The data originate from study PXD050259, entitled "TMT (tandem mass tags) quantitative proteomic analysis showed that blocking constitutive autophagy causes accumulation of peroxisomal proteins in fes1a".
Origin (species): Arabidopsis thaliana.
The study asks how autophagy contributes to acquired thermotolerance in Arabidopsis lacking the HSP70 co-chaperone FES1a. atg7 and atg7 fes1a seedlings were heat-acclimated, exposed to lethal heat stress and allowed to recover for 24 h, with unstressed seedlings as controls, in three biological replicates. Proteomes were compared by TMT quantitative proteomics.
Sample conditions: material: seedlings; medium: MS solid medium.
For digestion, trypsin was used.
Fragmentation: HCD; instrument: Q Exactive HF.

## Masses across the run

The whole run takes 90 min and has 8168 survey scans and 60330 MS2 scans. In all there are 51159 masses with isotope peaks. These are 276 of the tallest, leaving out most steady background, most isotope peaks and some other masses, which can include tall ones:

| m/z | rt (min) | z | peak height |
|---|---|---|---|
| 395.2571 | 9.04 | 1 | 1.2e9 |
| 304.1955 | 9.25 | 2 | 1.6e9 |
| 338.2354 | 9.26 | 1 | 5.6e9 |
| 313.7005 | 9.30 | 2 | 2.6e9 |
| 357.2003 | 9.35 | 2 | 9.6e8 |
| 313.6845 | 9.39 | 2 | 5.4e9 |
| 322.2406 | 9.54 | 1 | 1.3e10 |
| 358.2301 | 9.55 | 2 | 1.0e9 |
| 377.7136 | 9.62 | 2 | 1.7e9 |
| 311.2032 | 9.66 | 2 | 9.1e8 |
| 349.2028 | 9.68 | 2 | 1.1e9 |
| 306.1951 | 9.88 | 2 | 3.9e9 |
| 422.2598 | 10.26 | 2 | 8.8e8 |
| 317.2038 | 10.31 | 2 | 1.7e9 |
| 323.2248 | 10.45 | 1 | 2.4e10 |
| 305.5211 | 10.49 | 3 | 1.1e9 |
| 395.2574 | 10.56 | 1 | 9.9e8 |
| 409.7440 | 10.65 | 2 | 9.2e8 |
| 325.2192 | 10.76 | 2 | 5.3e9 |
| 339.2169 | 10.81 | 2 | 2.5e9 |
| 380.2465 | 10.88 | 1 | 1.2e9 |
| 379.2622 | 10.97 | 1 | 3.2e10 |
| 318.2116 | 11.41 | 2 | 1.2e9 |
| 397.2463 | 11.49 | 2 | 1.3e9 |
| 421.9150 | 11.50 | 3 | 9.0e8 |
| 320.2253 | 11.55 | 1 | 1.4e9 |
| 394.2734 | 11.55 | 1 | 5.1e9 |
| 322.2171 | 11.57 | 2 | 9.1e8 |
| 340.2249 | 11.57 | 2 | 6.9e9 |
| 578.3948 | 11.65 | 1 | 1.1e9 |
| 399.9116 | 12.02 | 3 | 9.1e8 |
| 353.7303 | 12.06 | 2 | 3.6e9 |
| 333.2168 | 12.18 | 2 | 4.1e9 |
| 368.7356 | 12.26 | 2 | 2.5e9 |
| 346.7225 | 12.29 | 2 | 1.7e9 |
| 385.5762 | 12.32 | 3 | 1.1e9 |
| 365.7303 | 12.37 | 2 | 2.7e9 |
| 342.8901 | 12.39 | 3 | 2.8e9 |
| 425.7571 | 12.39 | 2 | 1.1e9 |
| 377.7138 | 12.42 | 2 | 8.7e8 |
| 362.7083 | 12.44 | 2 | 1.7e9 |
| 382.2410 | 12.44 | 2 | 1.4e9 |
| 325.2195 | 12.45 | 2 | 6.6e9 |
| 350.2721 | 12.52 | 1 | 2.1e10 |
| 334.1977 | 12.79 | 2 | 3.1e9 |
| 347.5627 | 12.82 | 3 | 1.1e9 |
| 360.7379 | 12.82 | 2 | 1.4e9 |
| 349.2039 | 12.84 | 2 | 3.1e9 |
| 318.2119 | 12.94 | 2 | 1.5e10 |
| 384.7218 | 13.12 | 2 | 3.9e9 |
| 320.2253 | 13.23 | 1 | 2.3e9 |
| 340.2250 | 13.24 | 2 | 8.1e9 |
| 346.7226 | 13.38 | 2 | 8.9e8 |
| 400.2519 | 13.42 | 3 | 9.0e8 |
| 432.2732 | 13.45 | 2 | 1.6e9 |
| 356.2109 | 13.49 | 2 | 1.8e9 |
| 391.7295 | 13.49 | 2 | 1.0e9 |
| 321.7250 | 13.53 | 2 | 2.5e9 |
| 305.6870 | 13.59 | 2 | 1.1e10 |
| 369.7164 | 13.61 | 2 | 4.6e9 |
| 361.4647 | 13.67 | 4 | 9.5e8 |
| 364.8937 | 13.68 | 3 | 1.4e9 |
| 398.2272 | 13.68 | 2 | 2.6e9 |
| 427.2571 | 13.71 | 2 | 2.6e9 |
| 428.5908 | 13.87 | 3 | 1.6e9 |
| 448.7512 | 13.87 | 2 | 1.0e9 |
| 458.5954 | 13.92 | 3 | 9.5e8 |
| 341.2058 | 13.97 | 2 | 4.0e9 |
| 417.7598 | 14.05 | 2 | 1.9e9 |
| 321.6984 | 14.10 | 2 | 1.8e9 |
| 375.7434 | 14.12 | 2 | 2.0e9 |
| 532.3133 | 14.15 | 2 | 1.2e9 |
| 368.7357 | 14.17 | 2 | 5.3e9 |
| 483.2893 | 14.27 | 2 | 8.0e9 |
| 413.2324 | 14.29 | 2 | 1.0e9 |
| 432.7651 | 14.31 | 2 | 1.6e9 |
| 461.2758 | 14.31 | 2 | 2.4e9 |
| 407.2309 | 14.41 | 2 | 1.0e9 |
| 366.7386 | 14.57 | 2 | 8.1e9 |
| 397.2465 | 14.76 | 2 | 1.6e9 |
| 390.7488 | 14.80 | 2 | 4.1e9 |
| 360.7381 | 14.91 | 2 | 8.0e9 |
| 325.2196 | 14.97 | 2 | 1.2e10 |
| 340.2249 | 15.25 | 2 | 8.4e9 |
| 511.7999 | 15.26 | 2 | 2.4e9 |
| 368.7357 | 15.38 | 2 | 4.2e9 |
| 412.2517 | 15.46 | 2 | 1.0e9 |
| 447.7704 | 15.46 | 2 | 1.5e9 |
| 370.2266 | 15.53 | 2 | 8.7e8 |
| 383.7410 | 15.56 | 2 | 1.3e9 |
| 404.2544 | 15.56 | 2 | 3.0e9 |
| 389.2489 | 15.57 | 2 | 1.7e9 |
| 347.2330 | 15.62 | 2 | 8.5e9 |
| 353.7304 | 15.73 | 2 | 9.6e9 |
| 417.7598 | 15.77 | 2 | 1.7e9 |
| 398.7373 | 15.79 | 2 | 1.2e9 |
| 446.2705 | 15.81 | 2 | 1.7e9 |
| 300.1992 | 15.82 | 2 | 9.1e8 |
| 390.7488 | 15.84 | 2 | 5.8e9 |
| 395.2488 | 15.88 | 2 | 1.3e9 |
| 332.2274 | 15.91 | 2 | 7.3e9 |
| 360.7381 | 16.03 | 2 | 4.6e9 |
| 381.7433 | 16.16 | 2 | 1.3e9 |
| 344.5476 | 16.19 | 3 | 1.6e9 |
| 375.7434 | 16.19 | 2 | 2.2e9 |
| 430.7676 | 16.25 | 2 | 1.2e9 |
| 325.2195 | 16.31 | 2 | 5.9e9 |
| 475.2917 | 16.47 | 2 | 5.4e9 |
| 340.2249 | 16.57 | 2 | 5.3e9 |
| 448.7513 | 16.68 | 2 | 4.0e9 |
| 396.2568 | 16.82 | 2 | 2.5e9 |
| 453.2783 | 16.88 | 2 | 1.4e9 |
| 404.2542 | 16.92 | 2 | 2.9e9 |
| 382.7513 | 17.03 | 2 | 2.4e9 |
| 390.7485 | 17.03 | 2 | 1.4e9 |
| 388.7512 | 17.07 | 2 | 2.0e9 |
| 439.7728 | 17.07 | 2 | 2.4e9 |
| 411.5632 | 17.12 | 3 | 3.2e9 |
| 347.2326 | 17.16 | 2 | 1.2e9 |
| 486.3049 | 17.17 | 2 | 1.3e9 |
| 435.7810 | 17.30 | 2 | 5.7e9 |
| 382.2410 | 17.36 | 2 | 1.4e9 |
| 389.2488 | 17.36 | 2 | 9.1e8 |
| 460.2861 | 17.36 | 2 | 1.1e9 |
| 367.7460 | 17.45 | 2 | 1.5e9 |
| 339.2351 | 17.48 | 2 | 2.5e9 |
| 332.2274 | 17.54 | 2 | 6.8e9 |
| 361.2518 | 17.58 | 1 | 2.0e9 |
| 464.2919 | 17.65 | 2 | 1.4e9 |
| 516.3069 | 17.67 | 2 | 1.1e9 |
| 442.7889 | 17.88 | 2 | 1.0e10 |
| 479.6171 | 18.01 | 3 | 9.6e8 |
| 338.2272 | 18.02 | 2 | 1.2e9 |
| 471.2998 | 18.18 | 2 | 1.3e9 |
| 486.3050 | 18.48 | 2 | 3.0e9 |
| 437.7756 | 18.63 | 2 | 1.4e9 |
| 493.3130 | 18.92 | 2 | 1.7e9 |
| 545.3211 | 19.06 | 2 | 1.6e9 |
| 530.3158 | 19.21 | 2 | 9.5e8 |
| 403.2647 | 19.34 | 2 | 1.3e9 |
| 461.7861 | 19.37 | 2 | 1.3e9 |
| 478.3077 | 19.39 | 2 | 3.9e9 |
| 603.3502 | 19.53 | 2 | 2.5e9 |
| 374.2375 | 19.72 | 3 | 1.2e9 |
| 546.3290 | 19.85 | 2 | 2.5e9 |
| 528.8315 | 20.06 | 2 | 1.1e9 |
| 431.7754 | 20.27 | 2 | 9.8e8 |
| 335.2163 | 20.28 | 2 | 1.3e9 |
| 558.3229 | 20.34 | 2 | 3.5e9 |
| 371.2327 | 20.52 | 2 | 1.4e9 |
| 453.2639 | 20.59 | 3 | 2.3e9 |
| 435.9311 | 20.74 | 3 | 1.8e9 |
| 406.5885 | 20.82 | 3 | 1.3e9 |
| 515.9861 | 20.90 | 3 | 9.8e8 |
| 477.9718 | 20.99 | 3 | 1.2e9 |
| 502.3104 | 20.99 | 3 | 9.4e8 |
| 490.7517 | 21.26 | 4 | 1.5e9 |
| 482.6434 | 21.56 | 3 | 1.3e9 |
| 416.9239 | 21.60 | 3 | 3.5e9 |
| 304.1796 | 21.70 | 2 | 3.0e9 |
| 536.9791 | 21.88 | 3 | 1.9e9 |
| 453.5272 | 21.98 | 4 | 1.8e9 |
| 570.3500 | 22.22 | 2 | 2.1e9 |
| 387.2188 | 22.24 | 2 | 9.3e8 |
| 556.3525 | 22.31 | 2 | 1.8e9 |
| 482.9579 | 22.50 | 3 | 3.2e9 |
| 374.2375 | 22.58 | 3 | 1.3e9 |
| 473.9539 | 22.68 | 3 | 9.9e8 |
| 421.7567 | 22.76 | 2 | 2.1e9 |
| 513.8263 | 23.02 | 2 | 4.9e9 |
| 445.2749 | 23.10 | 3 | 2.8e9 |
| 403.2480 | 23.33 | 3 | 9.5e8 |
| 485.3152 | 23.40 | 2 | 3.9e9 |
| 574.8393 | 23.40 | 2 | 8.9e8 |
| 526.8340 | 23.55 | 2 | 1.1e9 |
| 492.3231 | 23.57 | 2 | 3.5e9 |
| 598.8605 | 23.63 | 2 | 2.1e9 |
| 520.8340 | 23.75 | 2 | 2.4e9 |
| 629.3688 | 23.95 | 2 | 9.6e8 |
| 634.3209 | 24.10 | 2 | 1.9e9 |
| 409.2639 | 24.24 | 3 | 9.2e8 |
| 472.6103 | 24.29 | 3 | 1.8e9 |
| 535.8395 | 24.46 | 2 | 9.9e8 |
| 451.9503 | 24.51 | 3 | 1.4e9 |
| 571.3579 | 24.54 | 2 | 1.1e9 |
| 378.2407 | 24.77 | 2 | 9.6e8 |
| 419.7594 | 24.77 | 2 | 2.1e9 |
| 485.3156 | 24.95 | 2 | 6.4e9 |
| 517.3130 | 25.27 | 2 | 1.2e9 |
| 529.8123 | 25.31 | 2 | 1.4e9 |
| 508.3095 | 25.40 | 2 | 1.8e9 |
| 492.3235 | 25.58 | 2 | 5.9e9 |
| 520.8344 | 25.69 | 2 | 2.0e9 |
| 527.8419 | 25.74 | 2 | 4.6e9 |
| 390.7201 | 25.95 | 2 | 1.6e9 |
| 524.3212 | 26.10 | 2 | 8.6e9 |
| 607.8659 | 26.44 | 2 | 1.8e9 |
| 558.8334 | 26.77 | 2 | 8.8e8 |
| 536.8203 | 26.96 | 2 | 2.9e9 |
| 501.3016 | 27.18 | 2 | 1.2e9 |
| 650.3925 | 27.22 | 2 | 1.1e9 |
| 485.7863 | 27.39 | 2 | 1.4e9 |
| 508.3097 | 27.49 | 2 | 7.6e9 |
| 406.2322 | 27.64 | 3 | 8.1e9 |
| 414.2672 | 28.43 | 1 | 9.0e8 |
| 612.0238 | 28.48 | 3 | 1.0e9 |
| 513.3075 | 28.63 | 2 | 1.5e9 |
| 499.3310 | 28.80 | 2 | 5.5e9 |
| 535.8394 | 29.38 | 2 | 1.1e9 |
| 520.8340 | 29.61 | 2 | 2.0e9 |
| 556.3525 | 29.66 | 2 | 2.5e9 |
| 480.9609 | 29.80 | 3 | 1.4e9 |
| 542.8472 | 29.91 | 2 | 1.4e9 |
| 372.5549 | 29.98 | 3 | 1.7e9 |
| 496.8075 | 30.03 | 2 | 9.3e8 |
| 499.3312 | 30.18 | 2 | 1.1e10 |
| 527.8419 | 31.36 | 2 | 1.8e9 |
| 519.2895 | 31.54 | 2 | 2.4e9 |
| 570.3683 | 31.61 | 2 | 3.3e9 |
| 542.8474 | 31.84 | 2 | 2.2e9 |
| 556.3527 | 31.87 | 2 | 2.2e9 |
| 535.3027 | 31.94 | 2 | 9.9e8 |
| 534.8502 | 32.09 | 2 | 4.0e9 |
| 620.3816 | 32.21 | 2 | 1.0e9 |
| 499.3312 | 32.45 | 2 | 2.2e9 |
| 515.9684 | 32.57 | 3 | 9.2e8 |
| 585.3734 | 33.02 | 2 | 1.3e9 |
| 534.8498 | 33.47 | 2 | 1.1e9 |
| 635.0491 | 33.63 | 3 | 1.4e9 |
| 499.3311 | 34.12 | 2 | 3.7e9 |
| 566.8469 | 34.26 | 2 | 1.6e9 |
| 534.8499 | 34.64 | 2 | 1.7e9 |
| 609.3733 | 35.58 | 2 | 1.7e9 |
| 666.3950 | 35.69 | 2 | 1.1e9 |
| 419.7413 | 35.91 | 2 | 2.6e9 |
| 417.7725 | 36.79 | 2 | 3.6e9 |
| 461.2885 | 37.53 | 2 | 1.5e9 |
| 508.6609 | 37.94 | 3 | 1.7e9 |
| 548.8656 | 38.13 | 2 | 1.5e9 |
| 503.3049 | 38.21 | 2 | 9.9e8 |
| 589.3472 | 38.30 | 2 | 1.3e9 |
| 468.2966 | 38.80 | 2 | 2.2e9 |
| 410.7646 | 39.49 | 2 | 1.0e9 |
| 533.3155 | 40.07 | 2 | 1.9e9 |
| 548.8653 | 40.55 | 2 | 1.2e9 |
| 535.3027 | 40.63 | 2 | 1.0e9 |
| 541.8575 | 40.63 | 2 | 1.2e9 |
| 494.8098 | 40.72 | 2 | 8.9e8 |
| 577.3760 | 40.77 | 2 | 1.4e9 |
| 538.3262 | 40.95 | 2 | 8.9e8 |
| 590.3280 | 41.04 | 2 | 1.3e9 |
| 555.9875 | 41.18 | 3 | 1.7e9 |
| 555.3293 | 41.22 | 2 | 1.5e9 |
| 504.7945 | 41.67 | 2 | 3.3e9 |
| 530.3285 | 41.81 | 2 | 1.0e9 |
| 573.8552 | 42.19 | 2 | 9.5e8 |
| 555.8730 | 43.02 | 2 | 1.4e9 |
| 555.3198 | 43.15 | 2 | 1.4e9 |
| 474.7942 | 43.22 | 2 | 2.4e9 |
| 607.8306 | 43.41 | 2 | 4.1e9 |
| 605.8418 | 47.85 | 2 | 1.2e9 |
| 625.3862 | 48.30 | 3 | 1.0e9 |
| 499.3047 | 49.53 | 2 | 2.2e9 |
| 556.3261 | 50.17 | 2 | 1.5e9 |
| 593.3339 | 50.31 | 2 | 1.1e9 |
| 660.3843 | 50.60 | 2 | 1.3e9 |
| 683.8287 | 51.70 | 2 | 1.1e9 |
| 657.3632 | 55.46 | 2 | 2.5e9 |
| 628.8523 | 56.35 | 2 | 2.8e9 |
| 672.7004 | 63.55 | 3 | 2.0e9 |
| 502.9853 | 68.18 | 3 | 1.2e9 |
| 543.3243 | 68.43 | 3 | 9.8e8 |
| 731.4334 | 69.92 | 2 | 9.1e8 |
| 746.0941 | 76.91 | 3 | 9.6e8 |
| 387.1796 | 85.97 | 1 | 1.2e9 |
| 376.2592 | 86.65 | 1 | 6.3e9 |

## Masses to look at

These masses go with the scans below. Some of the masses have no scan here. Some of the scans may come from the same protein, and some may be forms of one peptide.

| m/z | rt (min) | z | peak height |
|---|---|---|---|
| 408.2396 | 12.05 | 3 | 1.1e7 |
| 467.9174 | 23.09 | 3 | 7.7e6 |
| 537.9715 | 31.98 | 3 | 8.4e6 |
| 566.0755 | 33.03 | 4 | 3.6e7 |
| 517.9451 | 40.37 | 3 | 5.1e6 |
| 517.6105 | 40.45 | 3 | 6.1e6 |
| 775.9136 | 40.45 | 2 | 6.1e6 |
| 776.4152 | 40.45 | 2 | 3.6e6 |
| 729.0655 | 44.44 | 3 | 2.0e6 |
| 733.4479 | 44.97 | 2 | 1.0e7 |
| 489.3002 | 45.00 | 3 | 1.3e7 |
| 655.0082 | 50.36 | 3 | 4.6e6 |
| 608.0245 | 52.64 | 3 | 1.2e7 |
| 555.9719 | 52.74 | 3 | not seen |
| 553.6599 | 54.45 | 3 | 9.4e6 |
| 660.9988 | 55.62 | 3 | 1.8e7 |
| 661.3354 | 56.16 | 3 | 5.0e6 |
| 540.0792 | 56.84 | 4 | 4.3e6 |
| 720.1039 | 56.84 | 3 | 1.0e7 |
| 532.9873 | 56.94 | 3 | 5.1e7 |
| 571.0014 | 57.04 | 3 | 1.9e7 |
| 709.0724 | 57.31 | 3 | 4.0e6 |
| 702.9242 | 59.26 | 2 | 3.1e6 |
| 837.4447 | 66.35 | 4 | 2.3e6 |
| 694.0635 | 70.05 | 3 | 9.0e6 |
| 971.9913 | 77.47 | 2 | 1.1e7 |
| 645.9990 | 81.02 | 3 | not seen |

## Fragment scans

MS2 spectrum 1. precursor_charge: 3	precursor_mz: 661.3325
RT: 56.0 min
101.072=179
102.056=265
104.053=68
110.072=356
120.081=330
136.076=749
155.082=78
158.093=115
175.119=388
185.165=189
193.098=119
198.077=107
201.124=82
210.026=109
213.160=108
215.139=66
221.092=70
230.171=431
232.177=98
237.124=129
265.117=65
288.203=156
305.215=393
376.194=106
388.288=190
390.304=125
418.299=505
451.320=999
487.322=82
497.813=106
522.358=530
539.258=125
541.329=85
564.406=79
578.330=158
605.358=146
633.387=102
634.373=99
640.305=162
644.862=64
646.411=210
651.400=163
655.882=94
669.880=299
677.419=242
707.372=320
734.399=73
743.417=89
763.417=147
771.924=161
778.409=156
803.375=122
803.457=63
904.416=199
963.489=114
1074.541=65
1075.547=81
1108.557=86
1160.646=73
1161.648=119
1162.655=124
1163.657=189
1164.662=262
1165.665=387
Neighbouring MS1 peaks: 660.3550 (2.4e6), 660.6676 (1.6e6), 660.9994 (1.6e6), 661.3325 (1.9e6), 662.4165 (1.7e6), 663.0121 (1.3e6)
Proposed peptide: (+304.21)-LC(+57.02)EAQGITYTYGSGR as its M+2 isotope
Match confidence: secure
Next best: nothing close
Explained peaks: 101.072 Imm-Q | 102.056 Imm-E | 136.076 Imm-Y | 158.093 y1-NH3 | 175.119 y1 | 305.215 tag ion | 376.194 y4 | 390.304 a1 | 418.299 b1 | 539.258 y5 | 578.330 b2 | 640.305 y6 | 707.372 b3 | 778.409 b4 | 803.375 y7 | 904.416 y8 | 963.489 b6

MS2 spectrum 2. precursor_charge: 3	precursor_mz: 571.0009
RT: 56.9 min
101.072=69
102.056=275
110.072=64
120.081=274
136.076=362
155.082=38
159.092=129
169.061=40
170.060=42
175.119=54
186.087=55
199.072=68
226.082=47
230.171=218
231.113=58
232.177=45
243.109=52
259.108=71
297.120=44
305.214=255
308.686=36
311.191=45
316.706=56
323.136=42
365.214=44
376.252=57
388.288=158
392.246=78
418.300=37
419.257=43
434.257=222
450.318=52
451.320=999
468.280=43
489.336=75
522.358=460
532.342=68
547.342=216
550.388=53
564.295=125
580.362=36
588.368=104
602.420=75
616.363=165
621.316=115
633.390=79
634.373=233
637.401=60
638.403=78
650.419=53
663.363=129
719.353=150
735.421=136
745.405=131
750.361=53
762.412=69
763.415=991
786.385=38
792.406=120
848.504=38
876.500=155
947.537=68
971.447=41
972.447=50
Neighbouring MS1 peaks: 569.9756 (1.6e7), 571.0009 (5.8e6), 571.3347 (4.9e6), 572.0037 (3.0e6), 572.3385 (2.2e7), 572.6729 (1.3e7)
Proposed peptide: (+304.21)-ELSEIANQAK(+304.21)
Match confidence: secure
Next best: nothing close
Explained peaks: 101.072 Imm-Q | 102.056 Imm-E | 186.087 internal AN | 243.109 internal NQ | 305.214 tag ion | 434.257 b1 | 451.320 y1 | 522.358 y2 | 547.342 b2 | 616.363 b3-H2O | 633.390 y3-NH3 | 634.373 b3 | 650.419 y3 | 735.421 a4 | 745.405 b4-H2O | 763.415 b4 | 848.504 a5 | 876.500 b5 | 947.537 b6

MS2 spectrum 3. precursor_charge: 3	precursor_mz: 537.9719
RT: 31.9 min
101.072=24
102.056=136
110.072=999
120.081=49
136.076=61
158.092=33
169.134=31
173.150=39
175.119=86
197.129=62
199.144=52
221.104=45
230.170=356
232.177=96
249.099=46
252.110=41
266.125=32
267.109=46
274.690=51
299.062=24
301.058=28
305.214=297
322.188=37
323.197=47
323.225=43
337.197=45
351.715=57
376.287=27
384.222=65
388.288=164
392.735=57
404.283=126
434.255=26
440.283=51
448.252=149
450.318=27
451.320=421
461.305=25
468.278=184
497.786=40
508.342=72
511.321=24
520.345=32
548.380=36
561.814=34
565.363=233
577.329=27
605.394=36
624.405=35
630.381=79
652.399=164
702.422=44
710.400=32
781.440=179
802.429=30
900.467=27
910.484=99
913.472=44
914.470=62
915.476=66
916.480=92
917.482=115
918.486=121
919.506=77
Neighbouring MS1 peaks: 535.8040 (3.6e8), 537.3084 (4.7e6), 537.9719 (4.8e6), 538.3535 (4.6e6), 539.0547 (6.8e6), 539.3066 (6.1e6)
Proposed peptide: (+304.21)-YAIEEHNK(+304.21)
Match confidence: secure
Next best: nothing close
Explained peaks: 102.056 Imm-E | 110.072 Imm-H | 136.076 Imm-Y | 249.099 internal EH-H2O | 252.110 internal HN | 267.109 internal EH | 305.214 tag ion | 351.715 y3++ | 440.283 a1 | 451.320 y1 | 468.278 b1 | 511.321 a2 | 565.363 y2 | 624.405 a3 | 652.399 b3 | 702.422 y3 | 781.440 b4 | 910.484 b5

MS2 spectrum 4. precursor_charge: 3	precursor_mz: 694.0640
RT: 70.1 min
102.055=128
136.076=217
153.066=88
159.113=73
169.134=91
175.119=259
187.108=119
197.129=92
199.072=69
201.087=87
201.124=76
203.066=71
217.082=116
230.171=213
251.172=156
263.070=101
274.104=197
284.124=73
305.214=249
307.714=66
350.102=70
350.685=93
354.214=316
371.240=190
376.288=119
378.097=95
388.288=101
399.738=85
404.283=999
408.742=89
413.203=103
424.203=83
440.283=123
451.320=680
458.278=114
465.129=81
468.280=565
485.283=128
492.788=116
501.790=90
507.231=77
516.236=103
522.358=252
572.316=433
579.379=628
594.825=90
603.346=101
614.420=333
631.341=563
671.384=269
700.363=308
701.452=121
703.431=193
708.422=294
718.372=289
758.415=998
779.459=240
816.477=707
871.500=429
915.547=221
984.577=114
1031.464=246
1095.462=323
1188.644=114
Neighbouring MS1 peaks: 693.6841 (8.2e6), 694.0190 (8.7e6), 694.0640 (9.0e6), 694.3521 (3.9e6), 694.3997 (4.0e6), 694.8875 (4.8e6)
Proposed peptide: (+304.21)-VPISDVSEGLAEGAK(+304.21)
Match confidence: secure
Next best: nothing close
Explained peaks: 102.055 Imm-E | 274.104 internal SEG | 305.214 tag ion | 376.288 a1 | 404.283 b1 | 413.203 internal PISD | 451.320 y1 | 522.358 y2 | 579.379 y3 | 614.420 b3 | 701.452 b4 | 708.422 y4 | 779.459 y5 | 816.477 b5 | 915.547 b6 | 984.577 b7-H2O | 1188.644 b9
Likely interfering peptide: (+304.21)-YYSM(+15.99)DDLLSVSNPVR, 3+, precursor 693.68. Ions: 175.119 y1 | 371.240 y3 | 485.283 y4 | 572.316 y5 | 631.341 b2 | 671.384 y6 | 718.372 b3 | 758.415 y7 | 871.500 y8 | 1095.462 b6

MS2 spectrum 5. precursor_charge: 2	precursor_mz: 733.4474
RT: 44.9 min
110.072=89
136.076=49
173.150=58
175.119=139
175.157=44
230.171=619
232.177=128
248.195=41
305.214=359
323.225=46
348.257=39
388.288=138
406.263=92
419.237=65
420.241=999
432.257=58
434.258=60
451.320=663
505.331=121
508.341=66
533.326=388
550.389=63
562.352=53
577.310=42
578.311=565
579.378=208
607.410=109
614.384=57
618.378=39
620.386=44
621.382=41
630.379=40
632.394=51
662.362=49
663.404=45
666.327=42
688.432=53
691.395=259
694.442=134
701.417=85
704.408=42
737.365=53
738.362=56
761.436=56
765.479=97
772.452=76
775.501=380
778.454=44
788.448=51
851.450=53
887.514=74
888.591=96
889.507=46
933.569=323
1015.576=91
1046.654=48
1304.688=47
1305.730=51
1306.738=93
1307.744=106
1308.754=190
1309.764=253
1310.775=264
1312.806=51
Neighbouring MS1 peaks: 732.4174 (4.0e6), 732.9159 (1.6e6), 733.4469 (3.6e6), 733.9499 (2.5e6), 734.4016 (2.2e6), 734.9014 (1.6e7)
Proposed peptide: (+304.21)-DIPAASGVK(+304.21)
Match confidence: secure
Next best: nothing close
Explained peaks: 305.214 tag ion | 420.241 b1 | 451.320 y1 | 505.331 a2 | 533.326 b2 | 550.389 y2 | 607.410 y3 | 630.379 b3 | 694.442 y4 | 701.417 b4 | 765.479 y5 | 772.452 b5 | 933.569 y7 | 1015.576 b8 | 1046.654 y8

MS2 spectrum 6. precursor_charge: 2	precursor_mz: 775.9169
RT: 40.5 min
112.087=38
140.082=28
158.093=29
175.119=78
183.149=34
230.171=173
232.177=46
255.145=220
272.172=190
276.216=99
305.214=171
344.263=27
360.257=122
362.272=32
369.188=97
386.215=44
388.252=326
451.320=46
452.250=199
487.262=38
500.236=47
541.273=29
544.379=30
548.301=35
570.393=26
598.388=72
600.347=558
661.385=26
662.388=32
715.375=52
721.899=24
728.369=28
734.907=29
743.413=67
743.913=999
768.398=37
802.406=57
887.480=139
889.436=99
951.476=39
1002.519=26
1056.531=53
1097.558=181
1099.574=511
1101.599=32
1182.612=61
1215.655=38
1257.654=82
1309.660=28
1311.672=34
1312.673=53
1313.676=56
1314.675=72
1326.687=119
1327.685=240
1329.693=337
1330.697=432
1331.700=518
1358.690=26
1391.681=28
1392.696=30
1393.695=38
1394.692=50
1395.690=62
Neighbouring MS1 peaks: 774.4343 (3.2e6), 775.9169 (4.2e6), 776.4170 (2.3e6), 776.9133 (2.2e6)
Proposed peptide: (+304.21)-M(+15.99)PISSDLTNPR
Match confidence: probable
Next best: nothing close
Explained peaks: 112.087 Imm-R-NH3 | 158.093 y1-NH3 | 175.119 y1 | 255.145 y2-NH3 | 272.172 y2 | 305.214 tag ion | 369.188 y3-NH3 | 386.215 y3 | 452.250 b1 | 487.262 y4 | 500.236 internal PISSD | 598.388 b3-CH4SO | 600.347 y5 | 662.388 b3 | 715.375 y6 | 743.913 precursor-CH4SO++ | 802.406 y7 | 887.480 b6-CH4SO | 889.436 y8 | 951.476 b6 | 1002.519 y9 | 1099.574 y10 | 1215.655 b9-CH4SO | 1358.690 b10-H2O

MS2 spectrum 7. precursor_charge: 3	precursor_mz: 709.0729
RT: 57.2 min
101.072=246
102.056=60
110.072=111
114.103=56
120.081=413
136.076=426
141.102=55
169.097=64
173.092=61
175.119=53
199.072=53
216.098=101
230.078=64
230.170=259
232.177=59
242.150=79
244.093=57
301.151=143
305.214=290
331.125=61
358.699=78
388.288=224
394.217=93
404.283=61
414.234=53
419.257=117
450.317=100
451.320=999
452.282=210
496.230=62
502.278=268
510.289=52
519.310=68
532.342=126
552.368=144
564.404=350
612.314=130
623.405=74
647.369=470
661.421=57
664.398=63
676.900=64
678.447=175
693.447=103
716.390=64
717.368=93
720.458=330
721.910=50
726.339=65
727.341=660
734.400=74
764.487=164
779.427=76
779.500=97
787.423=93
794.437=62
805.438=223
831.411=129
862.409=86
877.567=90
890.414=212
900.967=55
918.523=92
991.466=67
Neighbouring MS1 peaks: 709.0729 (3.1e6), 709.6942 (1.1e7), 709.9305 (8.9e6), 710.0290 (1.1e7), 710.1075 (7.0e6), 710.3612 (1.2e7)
Proposed peptide: (+304.21)-VDQSALTGESLPATK(+304.21)
Match confidence: secure
Next best: nothing close
Explained peaks: 101.072 Imm-Q | 102.056 Imm-E | 305.214 tag ion | 331.125 internal DQS | 404.283 b1 | 451.320 y1 | 452.282 y6-NH3++ | 519.310 b2 | 552.368 y2 | 623.405 y3 | 647.369 b3 | 716.390 b4-H2O | 717.368 b4-NH3 | 720.458 y4 | 734.400 b4 | 787.423 b5-H2O | 805.438 b5 | 918.523 b6

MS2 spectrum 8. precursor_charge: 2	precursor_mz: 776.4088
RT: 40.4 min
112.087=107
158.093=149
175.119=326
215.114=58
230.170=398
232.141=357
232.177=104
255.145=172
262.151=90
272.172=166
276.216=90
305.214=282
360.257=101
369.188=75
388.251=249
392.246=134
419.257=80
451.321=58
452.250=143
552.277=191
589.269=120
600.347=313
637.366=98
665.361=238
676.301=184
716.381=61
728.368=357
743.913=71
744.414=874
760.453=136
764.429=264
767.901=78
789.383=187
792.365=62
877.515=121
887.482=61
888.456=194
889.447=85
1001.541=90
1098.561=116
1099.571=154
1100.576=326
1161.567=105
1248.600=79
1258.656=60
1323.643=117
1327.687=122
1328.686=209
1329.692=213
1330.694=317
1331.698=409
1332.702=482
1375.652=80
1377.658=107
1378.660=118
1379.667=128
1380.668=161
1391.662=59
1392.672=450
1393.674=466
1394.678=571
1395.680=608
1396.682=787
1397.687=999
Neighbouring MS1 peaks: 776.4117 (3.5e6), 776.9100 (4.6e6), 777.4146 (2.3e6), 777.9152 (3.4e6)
Proposed peptide: (+304.21)-M(+15.99)PISSDLTNPR as its M+1 isotope
Match confidence: favoured
Next best: nothing close
Explained peaks: 112.087 Imm-R-NH3 | 158.093 y1-NH3 | 175.119 y1 | 255.145 y2-NH3 | 272.172 y2 | 305.214 tag ion | 369.188 y3-NH3 | 452.250 b1 | 600.347 y5 | 743.913 precursor-CH4SO++ | 744.414 precursor-CH4SO++ M+1 | 887.482 b6-CH4SO | 1099.571 y10 | 1100.576 y10 M+1

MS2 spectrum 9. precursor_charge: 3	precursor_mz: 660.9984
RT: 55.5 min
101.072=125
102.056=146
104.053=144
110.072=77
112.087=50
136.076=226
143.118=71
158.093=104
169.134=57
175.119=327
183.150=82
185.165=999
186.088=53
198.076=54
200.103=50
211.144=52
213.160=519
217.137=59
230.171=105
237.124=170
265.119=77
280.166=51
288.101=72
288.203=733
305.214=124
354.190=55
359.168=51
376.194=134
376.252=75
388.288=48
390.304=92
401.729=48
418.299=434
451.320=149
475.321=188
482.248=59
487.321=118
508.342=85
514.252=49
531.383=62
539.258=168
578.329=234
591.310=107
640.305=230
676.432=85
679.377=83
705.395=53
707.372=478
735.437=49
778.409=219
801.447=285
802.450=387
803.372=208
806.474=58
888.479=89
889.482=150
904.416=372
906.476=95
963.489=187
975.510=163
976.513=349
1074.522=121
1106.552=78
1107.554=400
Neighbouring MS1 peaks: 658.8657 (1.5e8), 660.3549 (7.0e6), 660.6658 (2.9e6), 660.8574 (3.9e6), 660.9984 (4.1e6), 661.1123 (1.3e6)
Proposed peptide: (+304.21)-LC(+57.02)EAQGITYTYGSGR as its M+1 isotope
Match confidence: secure
Next best: nothing close
Explained peaks: 101.072 Imm-Q | 102.056 Imm-E | 112.087 Imm-R-NH3 | 136.076 Imm-Y | 158.093 y1-NH3 | 175.119 y1 | 305.214 tag ion | 359.168 y4-NH3 | 376.194 y4 | 390.304 a1 | 418.299 b1 | 539.258 y5 | 578.329 b2 | 640.305 y6 | 679.377 a3 | 707.372 b3 | 778.409 b4 | 803.372 y7 | 904.416 y8 | 906.476 b5 | 963.489 b6 | 1074.522 y10

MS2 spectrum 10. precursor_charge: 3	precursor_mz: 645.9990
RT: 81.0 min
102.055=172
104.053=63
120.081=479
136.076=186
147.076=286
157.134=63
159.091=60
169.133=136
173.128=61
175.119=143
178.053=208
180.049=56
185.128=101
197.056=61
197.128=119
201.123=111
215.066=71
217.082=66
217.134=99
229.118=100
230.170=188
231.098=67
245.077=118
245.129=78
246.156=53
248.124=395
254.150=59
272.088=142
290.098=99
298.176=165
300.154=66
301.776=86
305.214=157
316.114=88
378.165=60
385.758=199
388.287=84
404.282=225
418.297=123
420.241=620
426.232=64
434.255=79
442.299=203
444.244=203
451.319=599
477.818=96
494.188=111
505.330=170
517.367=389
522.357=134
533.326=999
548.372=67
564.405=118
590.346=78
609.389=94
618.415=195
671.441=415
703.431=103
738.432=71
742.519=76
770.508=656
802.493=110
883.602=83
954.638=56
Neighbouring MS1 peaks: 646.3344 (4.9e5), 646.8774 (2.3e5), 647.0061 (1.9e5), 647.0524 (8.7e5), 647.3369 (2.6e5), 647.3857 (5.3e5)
Proposed peptide: no confident match

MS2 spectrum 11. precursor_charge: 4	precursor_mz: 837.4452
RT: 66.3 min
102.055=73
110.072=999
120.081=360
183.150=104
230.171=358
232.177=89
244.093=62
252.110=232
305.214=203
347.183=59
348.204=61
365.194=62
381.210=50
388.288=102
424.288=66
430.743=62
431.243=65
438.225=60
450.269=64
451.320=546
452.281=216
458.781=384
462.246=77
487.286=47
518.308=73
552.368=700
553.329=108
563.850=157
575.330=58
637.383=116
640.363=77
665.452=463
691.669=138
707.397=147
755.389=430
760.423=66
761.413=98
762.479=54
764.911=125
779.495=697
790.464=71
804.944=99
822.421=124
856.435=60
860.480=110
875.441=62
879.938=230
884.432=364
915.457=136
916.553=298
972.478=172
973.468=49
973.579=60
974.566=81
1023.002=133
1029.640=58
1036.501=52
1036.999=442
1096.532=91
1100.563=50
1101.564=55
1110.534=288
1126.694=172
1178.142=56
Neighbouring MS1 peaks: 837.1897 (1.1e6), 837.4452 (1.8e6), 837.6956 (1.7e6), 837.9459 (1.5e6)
Proposed peptide: (+304.21)-FTSDEPK(+304.21)DDDANEFPIHNLTK(+304.21) as its M+1 isotope
Match confidence: secure
Next best: nothing close
Explained peaks: 102.055 Imm-E | 110.072 Imm-H | 120.081 Imm-F | 244.093 internal NE | 252.110 internal HN | 305.214 tag ion | 348.204 internal PIH | 365.194 internal IHN | 424.288 a1 | 450.269 y5-NH3++ | 451.320 y1 | 452.281 b1 | 458.781 y5++ | 462.246 internal PIHN | 552.368 y2 | 553.329 b2 | 563.850 y7++ | 575.330 internal PIHNL | 637.383 y8++ | 640.363 b3 | 665.452 y3 | 707.397 b7++ | 755.389 b4 | 764.911 b8++ | 779.495 y4 | 822.421 b9++ | 856.435 a5 | 875.441 internal PK(+304.21)DDD | 879.938 b10++ | 884.432 b5 | 915.457 b11++ | 916.553 y5 | 972.478 b12++ | 1029.640 y6 | 1036.999 b13++ | 1110.534 b14++ | 1126.694 y7

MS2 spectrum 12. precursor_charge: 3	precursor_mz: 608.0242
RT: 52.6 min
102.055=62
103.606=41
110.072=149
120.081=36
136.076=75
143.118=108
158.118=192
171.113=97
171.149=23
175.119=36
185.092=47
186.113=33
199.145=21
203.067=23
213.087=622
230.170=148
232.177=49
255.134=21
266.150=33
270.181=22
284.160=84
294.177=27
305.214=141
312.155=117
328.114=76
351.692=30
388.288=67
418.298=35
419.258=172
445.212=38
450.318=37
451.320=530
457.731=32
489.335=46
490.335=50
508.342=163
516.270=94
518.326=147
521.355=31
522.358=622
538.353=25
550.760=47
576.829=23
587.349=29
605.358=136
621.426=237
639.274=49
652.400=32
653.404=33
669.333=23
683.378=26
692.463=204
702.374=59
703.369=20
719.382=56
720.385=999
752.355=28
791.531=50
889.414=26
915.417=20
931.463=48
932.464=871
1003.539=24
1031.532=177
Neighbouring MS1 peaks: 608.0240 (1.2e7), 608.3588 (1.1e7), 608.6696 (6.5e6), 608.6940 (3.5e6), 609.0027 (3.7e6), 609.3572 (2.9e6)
Proposed peptide: (+304.21)-NVSDPDVVAVAK(+304.21)
Match confidence: secure
Next best: nothing close
Explained peaks: 143.118 internal VA-CO | 171.113 internal VA | 171.149 internal VV-CO | 185.092 internal DP-CO | 199.145 internal VV | 203.067 internal SD | 213.087 internal DP | 270.181 internal VVA | 305.214 tag ion | 312.155 internal PDV | 328.114 internal DPD | 419.258 b1 | 451.320 y1 | 490.335 a2 | 518.326 b2 | 522.358 y2 | 587.349 b3-H2O | 605.358 b3 | 621.426 y3 | 692.463 y4 | 702.374 b4-H2O | 720.385 b4 | 791.531 y5 | 932.464 b6 | 1003.539 a7 | 1031.532 b7

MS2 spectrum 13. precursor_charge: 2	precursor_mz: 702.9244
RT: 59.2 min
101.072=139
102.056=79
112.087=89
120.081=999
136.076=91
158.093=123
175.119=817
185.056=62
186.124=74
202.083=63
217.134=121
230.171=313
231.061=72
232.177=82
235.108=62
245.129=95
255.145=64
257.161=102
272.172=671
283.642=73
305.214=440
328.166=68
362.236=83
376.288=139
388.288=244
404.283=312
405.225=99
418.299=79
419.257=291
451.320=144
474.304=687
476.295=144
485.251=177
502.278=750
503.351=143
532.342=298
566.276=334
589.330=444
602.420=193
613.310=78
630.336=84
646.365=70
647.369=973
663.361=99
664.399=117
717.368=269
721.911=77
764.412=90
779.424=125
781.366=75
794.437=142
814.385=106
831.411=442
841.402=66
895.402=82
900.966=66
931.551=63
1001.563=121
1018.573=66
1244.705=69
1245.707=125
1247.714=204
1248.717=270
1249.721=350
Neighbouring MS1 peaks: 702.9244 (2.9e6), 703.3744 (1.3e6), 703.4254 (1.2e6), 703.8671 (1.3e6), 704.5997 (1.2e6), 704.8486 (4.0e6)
Proposed peptide: (+304.21)-VVVVDDSIVR
Match confidence: secure
Next best: nothing close
Explained peaks: 112.087 Imm-R-NH3 | 158.093 y1-NH3 | 175.119 y1 | 257.161 y2-NH3 | 305.214 tag ion | 376.288 a1 | 404.283 b1 | 474.304 y4 | 503.351 b2 | 589.330 y5 | 602.420 b3 | 931.551 b6 | 1001.563 y9 | 1018.573 b7

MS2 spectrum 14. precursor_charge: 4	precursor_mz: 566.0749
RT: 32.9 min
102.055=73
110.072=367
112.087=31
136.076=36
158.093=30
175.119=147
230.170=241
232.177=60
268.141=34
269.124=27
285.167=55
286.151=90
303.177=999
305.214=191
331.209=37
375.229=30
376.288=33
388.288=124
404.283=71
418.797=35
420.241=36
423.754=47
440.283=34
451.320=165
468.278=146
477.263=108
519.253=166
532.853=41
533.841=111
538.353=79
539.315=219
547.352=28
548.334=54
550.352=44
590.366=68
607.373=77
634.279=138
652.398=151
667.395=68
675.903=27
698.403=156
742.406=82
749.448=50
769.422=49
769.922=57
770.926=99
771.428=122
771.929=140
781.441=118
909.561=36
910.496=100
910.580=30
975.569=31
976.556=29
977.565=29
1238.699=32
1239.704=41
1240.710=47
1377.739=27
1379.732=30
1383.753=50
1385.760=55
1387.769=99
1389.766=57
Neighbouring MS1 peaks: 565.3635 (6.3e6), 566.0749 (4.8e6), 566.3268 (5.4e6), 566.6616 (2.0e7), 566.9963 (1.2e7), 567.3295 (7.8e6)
Proposed peptide: (+304.21)-YAIEEHNK(+304.21)ESK(+304.21) as its M+1 isotope
Match confidence: secure
Next best: nothing close
Explained peaks: 102.055 Imm-E | 110.072 Imm-H | 136.076 Imm-Y | 305.214 tag ion | 440.283 a1 | 451.320 y1 | 468.278 b1 | 538.353 y2 | 539.315 b2 | 550.352 y4++ | 607.373 y5++ | 652.398 b3 | 667.395 y3 | 675.903 y6++ | 781.441 b4

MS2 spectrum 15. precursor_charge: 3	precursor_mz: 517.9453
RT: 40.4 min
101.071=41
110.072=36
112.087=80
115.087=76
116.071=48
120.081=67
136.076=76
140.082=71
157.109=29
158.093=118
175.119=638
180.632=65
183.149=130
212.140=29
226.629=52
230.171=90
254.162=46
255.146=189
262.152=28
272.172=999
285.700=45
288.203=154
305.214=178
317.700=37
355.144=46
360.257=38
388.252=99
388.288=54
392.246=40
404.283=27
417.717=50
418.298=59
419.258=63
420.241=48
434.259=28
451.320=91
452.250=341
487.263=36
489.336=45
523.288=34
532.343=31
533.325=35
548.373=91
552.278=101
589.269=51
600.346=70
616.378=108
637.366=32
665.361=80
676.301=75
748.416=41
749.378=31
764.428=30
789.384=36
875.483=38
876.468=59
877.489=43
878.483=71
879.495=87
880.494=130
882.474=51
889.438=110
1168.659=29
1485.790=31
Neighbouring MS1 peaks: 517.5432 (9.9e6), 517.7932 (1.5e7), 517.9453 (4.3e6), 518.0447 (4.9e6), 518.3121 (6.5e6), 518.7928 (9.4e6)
Proposed peptide: (+304.21)-M(+15.99)PISSDLTNPR as its M+1 isotope
Match confidence: secure
Next best: nothing close
Explained peaks: 112.087 Imm-R-NH3 | 157.109 y1-H2O | 158.093 y1-NH3 | 175.119 y1 | 254.162 y2-H2O | 255.146 y2-NH3 | 272.172 y2 | 305.214 tag ion | 452.250 b1 | 487.263 y4 | 600.346 y5 | 889.438 y8

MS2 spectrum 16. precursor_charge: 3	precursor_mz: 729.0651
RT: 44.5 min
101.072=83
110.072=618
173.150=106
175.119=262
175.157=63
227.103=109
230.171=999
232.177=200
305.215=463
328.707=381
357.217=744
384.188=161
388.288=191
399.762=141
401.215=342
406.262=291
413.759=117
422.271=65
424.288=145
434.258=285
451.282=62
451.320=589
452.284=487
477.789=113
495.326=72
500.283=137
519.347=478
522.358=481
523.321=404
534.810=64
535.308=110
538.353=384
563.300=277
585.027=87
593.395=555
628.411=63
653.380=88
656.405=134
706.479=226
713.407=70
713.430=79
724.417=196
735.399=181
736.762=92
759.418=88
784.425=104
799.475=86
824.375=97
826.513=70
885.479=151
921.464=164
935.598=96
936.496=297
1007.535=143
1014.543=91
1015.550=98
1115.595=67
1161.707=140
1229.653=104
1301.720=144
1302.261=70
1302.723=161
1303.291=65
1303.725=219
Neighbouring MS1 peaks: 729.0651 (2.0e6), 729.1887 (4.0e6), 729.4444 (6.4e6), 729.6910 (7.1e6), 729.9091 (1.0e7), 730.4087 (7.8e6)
Proposed peptide: (+304.21)-TLHGLQNTETANVVPER as its M+2 isotope
Match confidence: secure
Next best: nothing close
Explained peaks: 101.072 Imm-Q | 110.072 Imm-H | 175.119 y1 | 305.215 tag ion | 328.707 b3++ | 357.217 b4++ | 384.188 y3-NH3 | 401.215 y3 | 406.262 b1 | 413.759 b5++ | 477.789 b6++ | 500.283 y4 | 519.347 b2 | 534.810 b7++ | 535.308 b7++ M+1 | 628.411 a3 | 656.405 b3 | 713.430 b4 | 784.425 y7 | 826.513 b5 | 885.479 y8

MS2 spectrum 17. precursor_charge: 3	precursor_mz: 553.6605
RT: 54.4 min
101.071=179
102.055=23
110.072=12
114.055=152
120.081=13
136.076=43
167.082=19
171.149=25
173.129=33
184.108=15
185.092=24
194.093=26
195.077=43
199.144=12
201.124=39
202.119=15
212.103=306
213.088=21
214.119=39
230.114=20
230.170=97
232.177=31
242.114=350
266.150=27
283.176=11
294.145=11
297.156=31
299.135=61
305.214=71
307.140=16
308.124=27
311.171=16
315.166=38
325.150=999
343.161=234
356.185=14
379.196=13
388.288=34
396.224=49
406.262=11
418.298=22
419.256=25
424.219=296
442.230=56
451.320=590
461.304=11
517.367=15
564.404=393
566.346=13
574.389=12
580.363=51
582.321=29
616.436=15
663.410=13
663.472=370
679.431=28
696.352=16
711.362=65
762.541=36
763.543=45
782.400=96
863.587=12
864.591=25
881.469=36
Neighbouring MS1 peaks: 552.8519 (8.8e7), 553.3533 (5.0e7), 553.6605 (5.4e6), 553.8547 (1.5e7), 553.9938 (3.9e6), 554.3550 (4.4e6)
Proposed peptide: (+304.21)-NYEAVVVEK(+304.21)
Match confidence: secure
Next best: nothing close
Explained peaks: 102.055 Imm-E | 136.076 Imm-Y | 305.214 tag ion | 419.256 b1 | 451.320 y1 | 580.363 y2 | 582.321 b2 | 679.431 y3 | 711.362 b3 | 782.400 b4 | 881.469 b5

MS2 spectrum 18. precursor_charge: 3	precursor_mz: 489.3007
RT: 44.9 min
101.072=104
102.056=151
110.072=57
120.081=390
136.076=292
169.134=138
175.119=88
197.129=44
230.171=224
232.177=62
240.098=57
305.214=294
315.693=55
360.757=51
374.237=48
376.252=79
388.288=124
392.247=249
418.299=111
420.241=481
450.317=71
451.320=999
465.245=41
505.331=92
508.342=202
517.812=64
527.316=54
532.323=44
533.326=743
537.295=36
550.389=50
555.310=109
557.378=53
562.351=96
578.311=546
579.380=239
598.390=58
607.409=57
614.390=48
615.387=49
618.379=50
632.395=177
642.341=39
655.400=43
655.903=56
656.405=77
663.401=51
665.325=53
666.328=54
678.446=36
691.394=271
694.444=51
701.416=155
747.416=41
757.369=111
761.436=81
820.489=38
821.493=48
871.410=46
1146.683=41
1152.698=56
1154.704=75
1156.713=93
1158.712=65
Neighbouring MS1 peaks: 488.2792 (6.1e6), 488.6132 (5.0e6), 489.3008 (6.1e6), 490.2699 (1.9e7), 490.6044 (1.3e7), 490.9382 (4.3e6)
Same neutral mass as scan 5, at another charge and at about the same time. Recurring here: scan 5's b1, b2, b4, y1, y2, y3 and y4.
Proposed peptide: (+304.21)-DIPAASGVK(+304.21)
Match confidence: secure
Next best: nothing close
Explained peaks: 305.214 tag ion | 374.237 y5-H2O++ | 392.247 a1 | 420.241 b1 | 451.320 y1 | 505.331 a2 | 533.326 b2 | 550.389 y2 | 607.409 y3 | 694.444 y4 | 701.416 b4

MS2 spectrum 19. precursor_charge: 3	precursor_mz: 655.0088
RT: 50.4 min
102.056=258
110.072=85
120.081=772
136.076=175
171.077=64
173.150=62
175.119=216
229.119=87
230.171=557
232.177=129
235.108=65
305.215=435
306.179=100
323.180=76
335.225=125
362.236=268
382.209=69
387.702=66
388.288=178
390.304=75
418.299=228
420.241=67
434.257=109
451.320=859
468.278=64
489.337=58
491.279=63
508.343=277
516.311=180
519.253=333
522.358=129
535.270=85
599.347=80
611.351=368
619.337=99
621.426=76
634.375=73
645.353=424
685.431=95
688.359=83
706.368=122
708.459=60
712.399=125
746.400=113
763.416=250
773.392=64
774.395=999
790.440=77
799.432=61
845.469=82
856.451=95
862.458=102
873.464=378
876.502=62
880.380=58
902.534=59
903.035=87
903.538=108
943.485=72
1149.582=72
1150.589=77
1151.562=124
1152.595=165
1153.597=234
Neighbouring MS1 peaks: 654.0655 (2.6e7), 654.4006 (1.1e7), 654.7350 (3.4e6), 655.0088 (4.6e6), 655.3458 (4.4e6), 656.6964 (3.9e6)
Proposed peptide: (+304.21)-GPGEEVFSGSTC(+57.02)K(+304.21)
Match confidence: secure
Next best: nothing close
Explained peaks: 102.056 Imm-E | 120.081 Imm-F | 229.119 internal EV | 235.108 internal FS | 305.215 tag ion | 306.179 y2++ | 362.236 b1 | 451.320 y1 | 516.311 b3 | 611.351 y2 | 645.353 b4 | 712.399 y3 | 746.400 a5 | 774.395 b5 | 799.432 y4 | 845.469 a6 | 856.451 y5 | 873.464 b6 | 943.485 y6

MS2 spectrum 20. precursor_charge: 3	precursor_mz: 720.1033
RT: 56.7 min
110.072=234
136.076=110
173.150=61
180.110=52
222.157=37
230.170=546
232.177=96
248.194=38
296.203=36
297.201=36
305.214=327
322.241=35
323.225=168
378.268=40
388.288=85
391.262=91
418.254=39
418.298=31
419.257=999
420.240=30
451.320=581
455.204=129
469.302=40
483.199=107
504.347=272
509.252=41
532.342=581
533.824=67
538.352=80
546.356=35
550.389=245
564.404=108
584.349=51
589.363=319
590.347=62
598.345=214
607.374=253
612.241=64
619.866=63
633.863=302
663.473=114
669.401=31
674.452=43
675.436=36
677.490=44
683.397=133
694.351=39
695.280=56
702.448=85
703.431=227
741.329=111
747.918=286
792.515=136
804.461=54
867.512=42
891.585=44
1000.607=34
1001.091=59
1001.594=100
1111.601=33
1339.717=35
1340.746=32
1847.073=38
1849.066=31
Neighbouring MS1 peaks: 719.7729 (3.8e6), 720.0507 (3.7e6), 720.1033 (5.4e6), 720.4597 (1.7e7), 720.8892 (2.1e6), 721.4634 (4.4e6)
Proposed peptide: (+304.21)-K(+304.21)AEEEAVEIVK(+304.21) as its M+1 isotope
Match confidence: secure
Next best: nothing close
Explained peaks: 305.214 tag ion | 451.320 y1 | 469.302 b3++ | 533.824 b4++ | 550.389 y2 | 598.345 b5++ | 633.863 b6++ | 663.473 y3 | 683.397 b7++ | 747.918 b8++ | 792.515 y4 | 804.461 b9++ | 891.585 y5

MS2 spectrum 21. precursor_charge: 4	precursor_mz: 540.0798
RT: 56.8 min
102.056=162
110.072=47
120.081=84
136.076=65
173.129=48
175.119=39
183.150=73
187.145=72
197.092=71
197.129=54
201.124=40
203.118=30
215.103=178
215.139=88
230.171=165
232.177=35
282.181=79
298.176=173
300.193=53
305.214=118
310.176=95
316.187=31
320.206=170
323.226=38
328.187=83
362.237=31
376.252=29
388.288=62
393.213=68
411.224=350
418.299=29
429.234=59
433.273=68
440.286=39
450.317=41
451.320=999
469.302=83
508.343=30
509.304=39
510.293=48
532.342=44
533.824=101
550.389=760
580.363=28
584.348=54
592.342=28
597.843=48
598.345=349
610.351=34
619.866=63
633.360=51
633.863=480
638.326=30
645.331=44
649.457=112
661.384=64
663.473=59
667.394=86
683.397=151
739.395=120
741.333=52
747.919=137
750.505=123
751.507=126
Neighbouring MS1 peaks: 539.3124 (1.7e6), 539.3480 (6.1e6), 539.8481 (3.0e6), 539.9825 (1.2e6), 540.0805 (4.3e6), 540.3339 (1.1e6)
Proposed peptide: (+304.21)-K(+304.21)AEEEAVEIVK(+304.21)
Match confidence: secure
Next best: nothing close
Explained peaks: 102.056 Imm-E | 305.214 tag ion | 451.320 y1 | 469.302 b3++ | 533.824 b4++ | 550.389 y2 | 598.345 b5++ | 633.863 b6++ | 663.473 y3 | 683.397 b7++ | 747.919 b8++

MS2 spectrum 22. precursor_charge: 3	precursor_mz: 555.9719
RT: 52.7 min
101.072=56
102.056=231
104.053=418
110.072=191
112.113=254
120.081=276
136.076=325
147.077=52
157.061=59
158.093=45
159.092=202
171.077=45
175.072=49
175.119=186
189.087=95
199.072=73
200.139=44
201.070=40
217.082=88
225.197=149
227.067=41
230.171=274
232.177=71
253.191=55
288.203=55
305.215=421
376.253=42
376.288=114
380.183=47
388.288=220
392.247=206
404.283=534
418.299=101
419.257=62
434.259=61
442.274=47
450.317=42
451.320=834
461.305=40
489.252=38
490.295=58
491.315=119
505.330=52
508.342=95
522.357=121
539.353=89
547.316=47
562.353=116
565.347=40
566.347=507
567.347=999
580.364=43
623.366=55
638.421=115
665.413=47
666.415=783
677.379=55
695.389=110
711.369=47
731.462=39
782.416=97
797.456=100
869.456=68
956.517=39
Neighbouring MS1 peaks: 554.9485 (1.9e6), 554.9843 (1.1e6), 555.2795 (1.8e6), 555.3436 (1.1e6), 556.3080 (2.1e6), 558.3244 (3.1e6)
Proposed peptide: (+304.21)-VYVMSSEDK(+304.21)
Match confidence: secure
Next best: nothing close
Explained peaks: 102.056 Imm-E | 104.053 Imm-M | 136.076 Imm-Y | 147.077 internal SS-CO | 157.061 internal SS-H2O | 175.072 internal SS | 189.087 internal SE-CO | 199.072 internal SE-H2O | 217.082 internal SE | 305.215 tag ion | 376.288 a1 | 404.283 b1 | 451.320 y1 | 539.353 a2 | 566.347 y2 | 567.347 b2 | 638.421 a3 | 666.415 b3 | 677.379 y3-H2O | 695.389 y3 | 782.416 y4 | 797.456 b4 | 869.456 y5

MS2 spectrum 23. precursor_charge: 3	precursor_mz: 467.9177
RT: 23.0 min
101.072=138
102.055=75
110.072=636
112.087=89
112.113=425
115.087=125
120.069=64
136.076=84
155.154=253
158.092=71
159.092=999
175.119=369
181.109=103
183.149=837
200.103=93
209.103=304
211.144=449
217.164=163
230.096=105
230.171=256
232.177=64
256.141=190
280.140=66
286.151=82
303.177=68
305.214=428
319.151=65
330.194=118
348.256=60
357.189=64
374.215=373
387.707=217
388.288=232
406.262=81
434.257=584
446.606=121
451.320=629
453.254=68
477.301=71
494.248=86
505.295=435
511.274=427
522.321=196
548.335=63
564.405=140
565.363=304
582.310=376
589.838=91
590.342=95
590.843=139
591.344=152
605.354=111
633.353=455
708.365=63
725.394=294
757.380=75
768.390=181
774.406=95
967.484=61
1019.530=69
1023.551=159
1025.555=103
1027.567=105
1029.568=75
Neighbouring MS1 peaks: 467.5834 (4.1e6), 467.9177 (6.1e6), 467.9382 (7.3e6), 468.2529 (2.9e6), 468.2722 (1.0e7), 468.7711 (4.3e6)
Proposed peptide: (+304.21)-EAQWAHAQR as its M+1 isotope
Match confidence: secure
Next best: nothing close
Explained peaks: 101.072 Imm-Q | 102.055 Imm-E | 110.072 Imm-H | 112.087 Imm-R-NH3 | 158.092 y1-NH3 | 159.092 Imm-W | 175.119 y1 | 181.109 internal AH-CO | 200.103 internal AQ | 209.103 internal AH | 256.141 y4++ | 280.140 internal AHA | 286.151 y2-NH3 | 303.177 y2 | 305.214 tag ion | 357.189 y3-NH3 | 374.215 y3 | 406.262 a1 | 434.257 b1 | 477.301 a2 | 494.248 y4-NH3 | 505.295 b2 | 511.274 y4 | 582.310 y5 | 605.354 a3 | 633.353 b3 | 768.390 y6 | 967.484 y8

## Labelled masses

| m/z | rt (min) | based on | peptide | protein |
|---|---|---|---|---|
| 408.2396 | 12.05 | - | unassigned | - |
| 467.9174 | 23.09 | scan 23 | (+304.21)-EAQWAHAQR as its M+1 isotope | AHA3 |
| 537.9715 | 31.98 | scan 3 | (+304.21)-YAIEEHNK(+304.21) | CYS4 |
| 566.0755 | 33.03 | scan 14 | (+304.21)-YAIEEHNK(+304.21)ESK(+304.21) as its M+1 isotope | CYS4 |
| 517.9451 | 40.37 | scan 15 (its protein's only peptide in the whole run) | (+304.21)-M(+15.99)PISSDLTNPR as its M+1 isotope | NRS/ER (rests on one peptide) |
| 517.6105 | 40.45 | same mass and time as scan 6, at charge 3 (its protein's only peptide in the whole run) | (+304.21)-M(+15.99)PISSDLTNPR | NRS/ER (rests on one peptide) |
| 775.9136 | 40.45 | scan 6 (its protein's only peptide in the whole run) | (+304.21)-M(+15.99)PISSDLTNPR | NRS/ER (rests on one peptide) |
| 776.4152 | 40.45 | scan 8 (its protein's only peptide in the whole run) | (+304.21)-M(+15.99)PISSDLTNPR as its M+1 isotope (uncertain) | NRS/ER, if the peptide is right (rests on one peptide) |
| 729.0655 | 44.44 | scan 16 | (+304.21)-TLHGLQNTETANVVPER as its M+2 isotope | AHA3 |
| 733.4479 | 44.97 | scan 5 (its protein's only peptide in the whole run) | (+304.21)-DIPAASGVK(+304.21) | PLGG1 (rests on one peptide) |
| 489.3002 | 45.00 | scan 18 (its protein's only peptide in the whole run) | (+304.21)-DIPAASGVK(+304.21) | PLGG1 (rests on one peptide) |
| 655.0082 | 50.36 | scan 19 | (+304.21)-GPGEEVFSGSTC(+57.02)K(+304.21) | AHA3 |
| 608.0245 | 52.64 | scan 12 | (+304.21)-NVSDPDVVAVAK(+304.21) | CYS4 |
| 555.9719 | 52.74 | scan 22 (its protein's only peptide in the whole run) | (+304.21)-VYVMSSEDK(+304.21) | HNL (rests on one peptide) |
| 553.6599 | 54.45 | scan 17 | (+304.21)-NYEAVVVEK(+304.21) | CYS4 |
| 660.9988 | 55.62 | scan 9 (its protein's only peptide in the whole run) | (+304.21)-LC(+57.02)EAQGITYTYGSGR as its M+1 isotope | NRS/ER (rests on one peptide) |
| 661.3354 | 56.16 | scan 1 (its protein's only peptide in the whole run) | (+304.21)-LC(+57.02)EAQGITYTYGSGR as its M+2 isotope | NRS/ER (rests on one peptide) |
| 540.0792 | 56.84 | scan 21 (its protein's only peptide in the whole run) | (+304.21)-K(+304.21)AEEEAVEIVK(+304.21) | YCF37 (A0A178VUP0) (rests on one peptide) |
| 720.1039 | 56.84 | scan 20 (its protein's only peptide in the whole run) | (+304.21)-K(+304.21)AEEEAVEIVK(+304.21) as its M+1 isotope | YCF37 (A0A178VUP0) (rests on one peptide) |
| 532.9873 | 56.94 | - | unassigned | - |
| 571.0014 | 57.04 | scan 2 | (+304.21)-ELSEIANQAK(+304.21) | AHA3 |
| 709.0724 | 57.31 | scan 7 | (+304.21)-VDQSALTGESLPATK(+304.21) | AHA3 |
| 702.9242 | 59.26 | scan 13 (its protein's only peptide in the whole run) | (+304.21)-VVVVDDSIVR | ASE1 (or a close relative) (rests on one peptide) |
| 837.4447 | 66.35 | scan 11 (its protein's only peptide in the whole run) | (+304.21)-FTSDEPK(+304.21)DDDANEFPIHNLTK(+304.21) as its M+1 isotope | AARE (rests on one peptide) |
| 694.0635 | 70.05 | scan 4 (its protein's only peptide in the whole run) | (+304.21)-VPISDVSEGLAEGAK(+304.21) | AARE (rests on one peptide) |
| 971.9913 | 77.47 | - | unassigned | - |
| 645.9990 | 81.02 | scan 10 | unassigned | - |

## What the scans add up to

- Scans 1, 6, 9 and 15: 2 peptides of Bifunctional dTDP-4-dehydrorhamnose 3,5-epimerase/dTDP-4-dehydrorhamnose reductase (NRS/ER, Q9LQ04). These scans cover residues 31-45 and 168-178 of its 301 residues. Scan 8 may belong here too.
- Scans 2, 7, 16, 19 and 23: 5 peptides of ATPase 3, plasma membrane-type (AHA3, P20431). These scans cover residues 177-204, 873-898 and 903-912 of its 949 residues.
- Scans 3, 12, 14 and 17: 4 peptides of Cysteine proteinase inhibitor 4 (CYS4, Q84WT8). These scans cover residues 37-59 and 95-103 of its 117 residues.
- Scans 4 and 11: 2 peptides of Acylamino-acid-releasing enzyme (AARE, Q84LM4). These scans cover residues 287-307 and 497-511 of its 764 residues.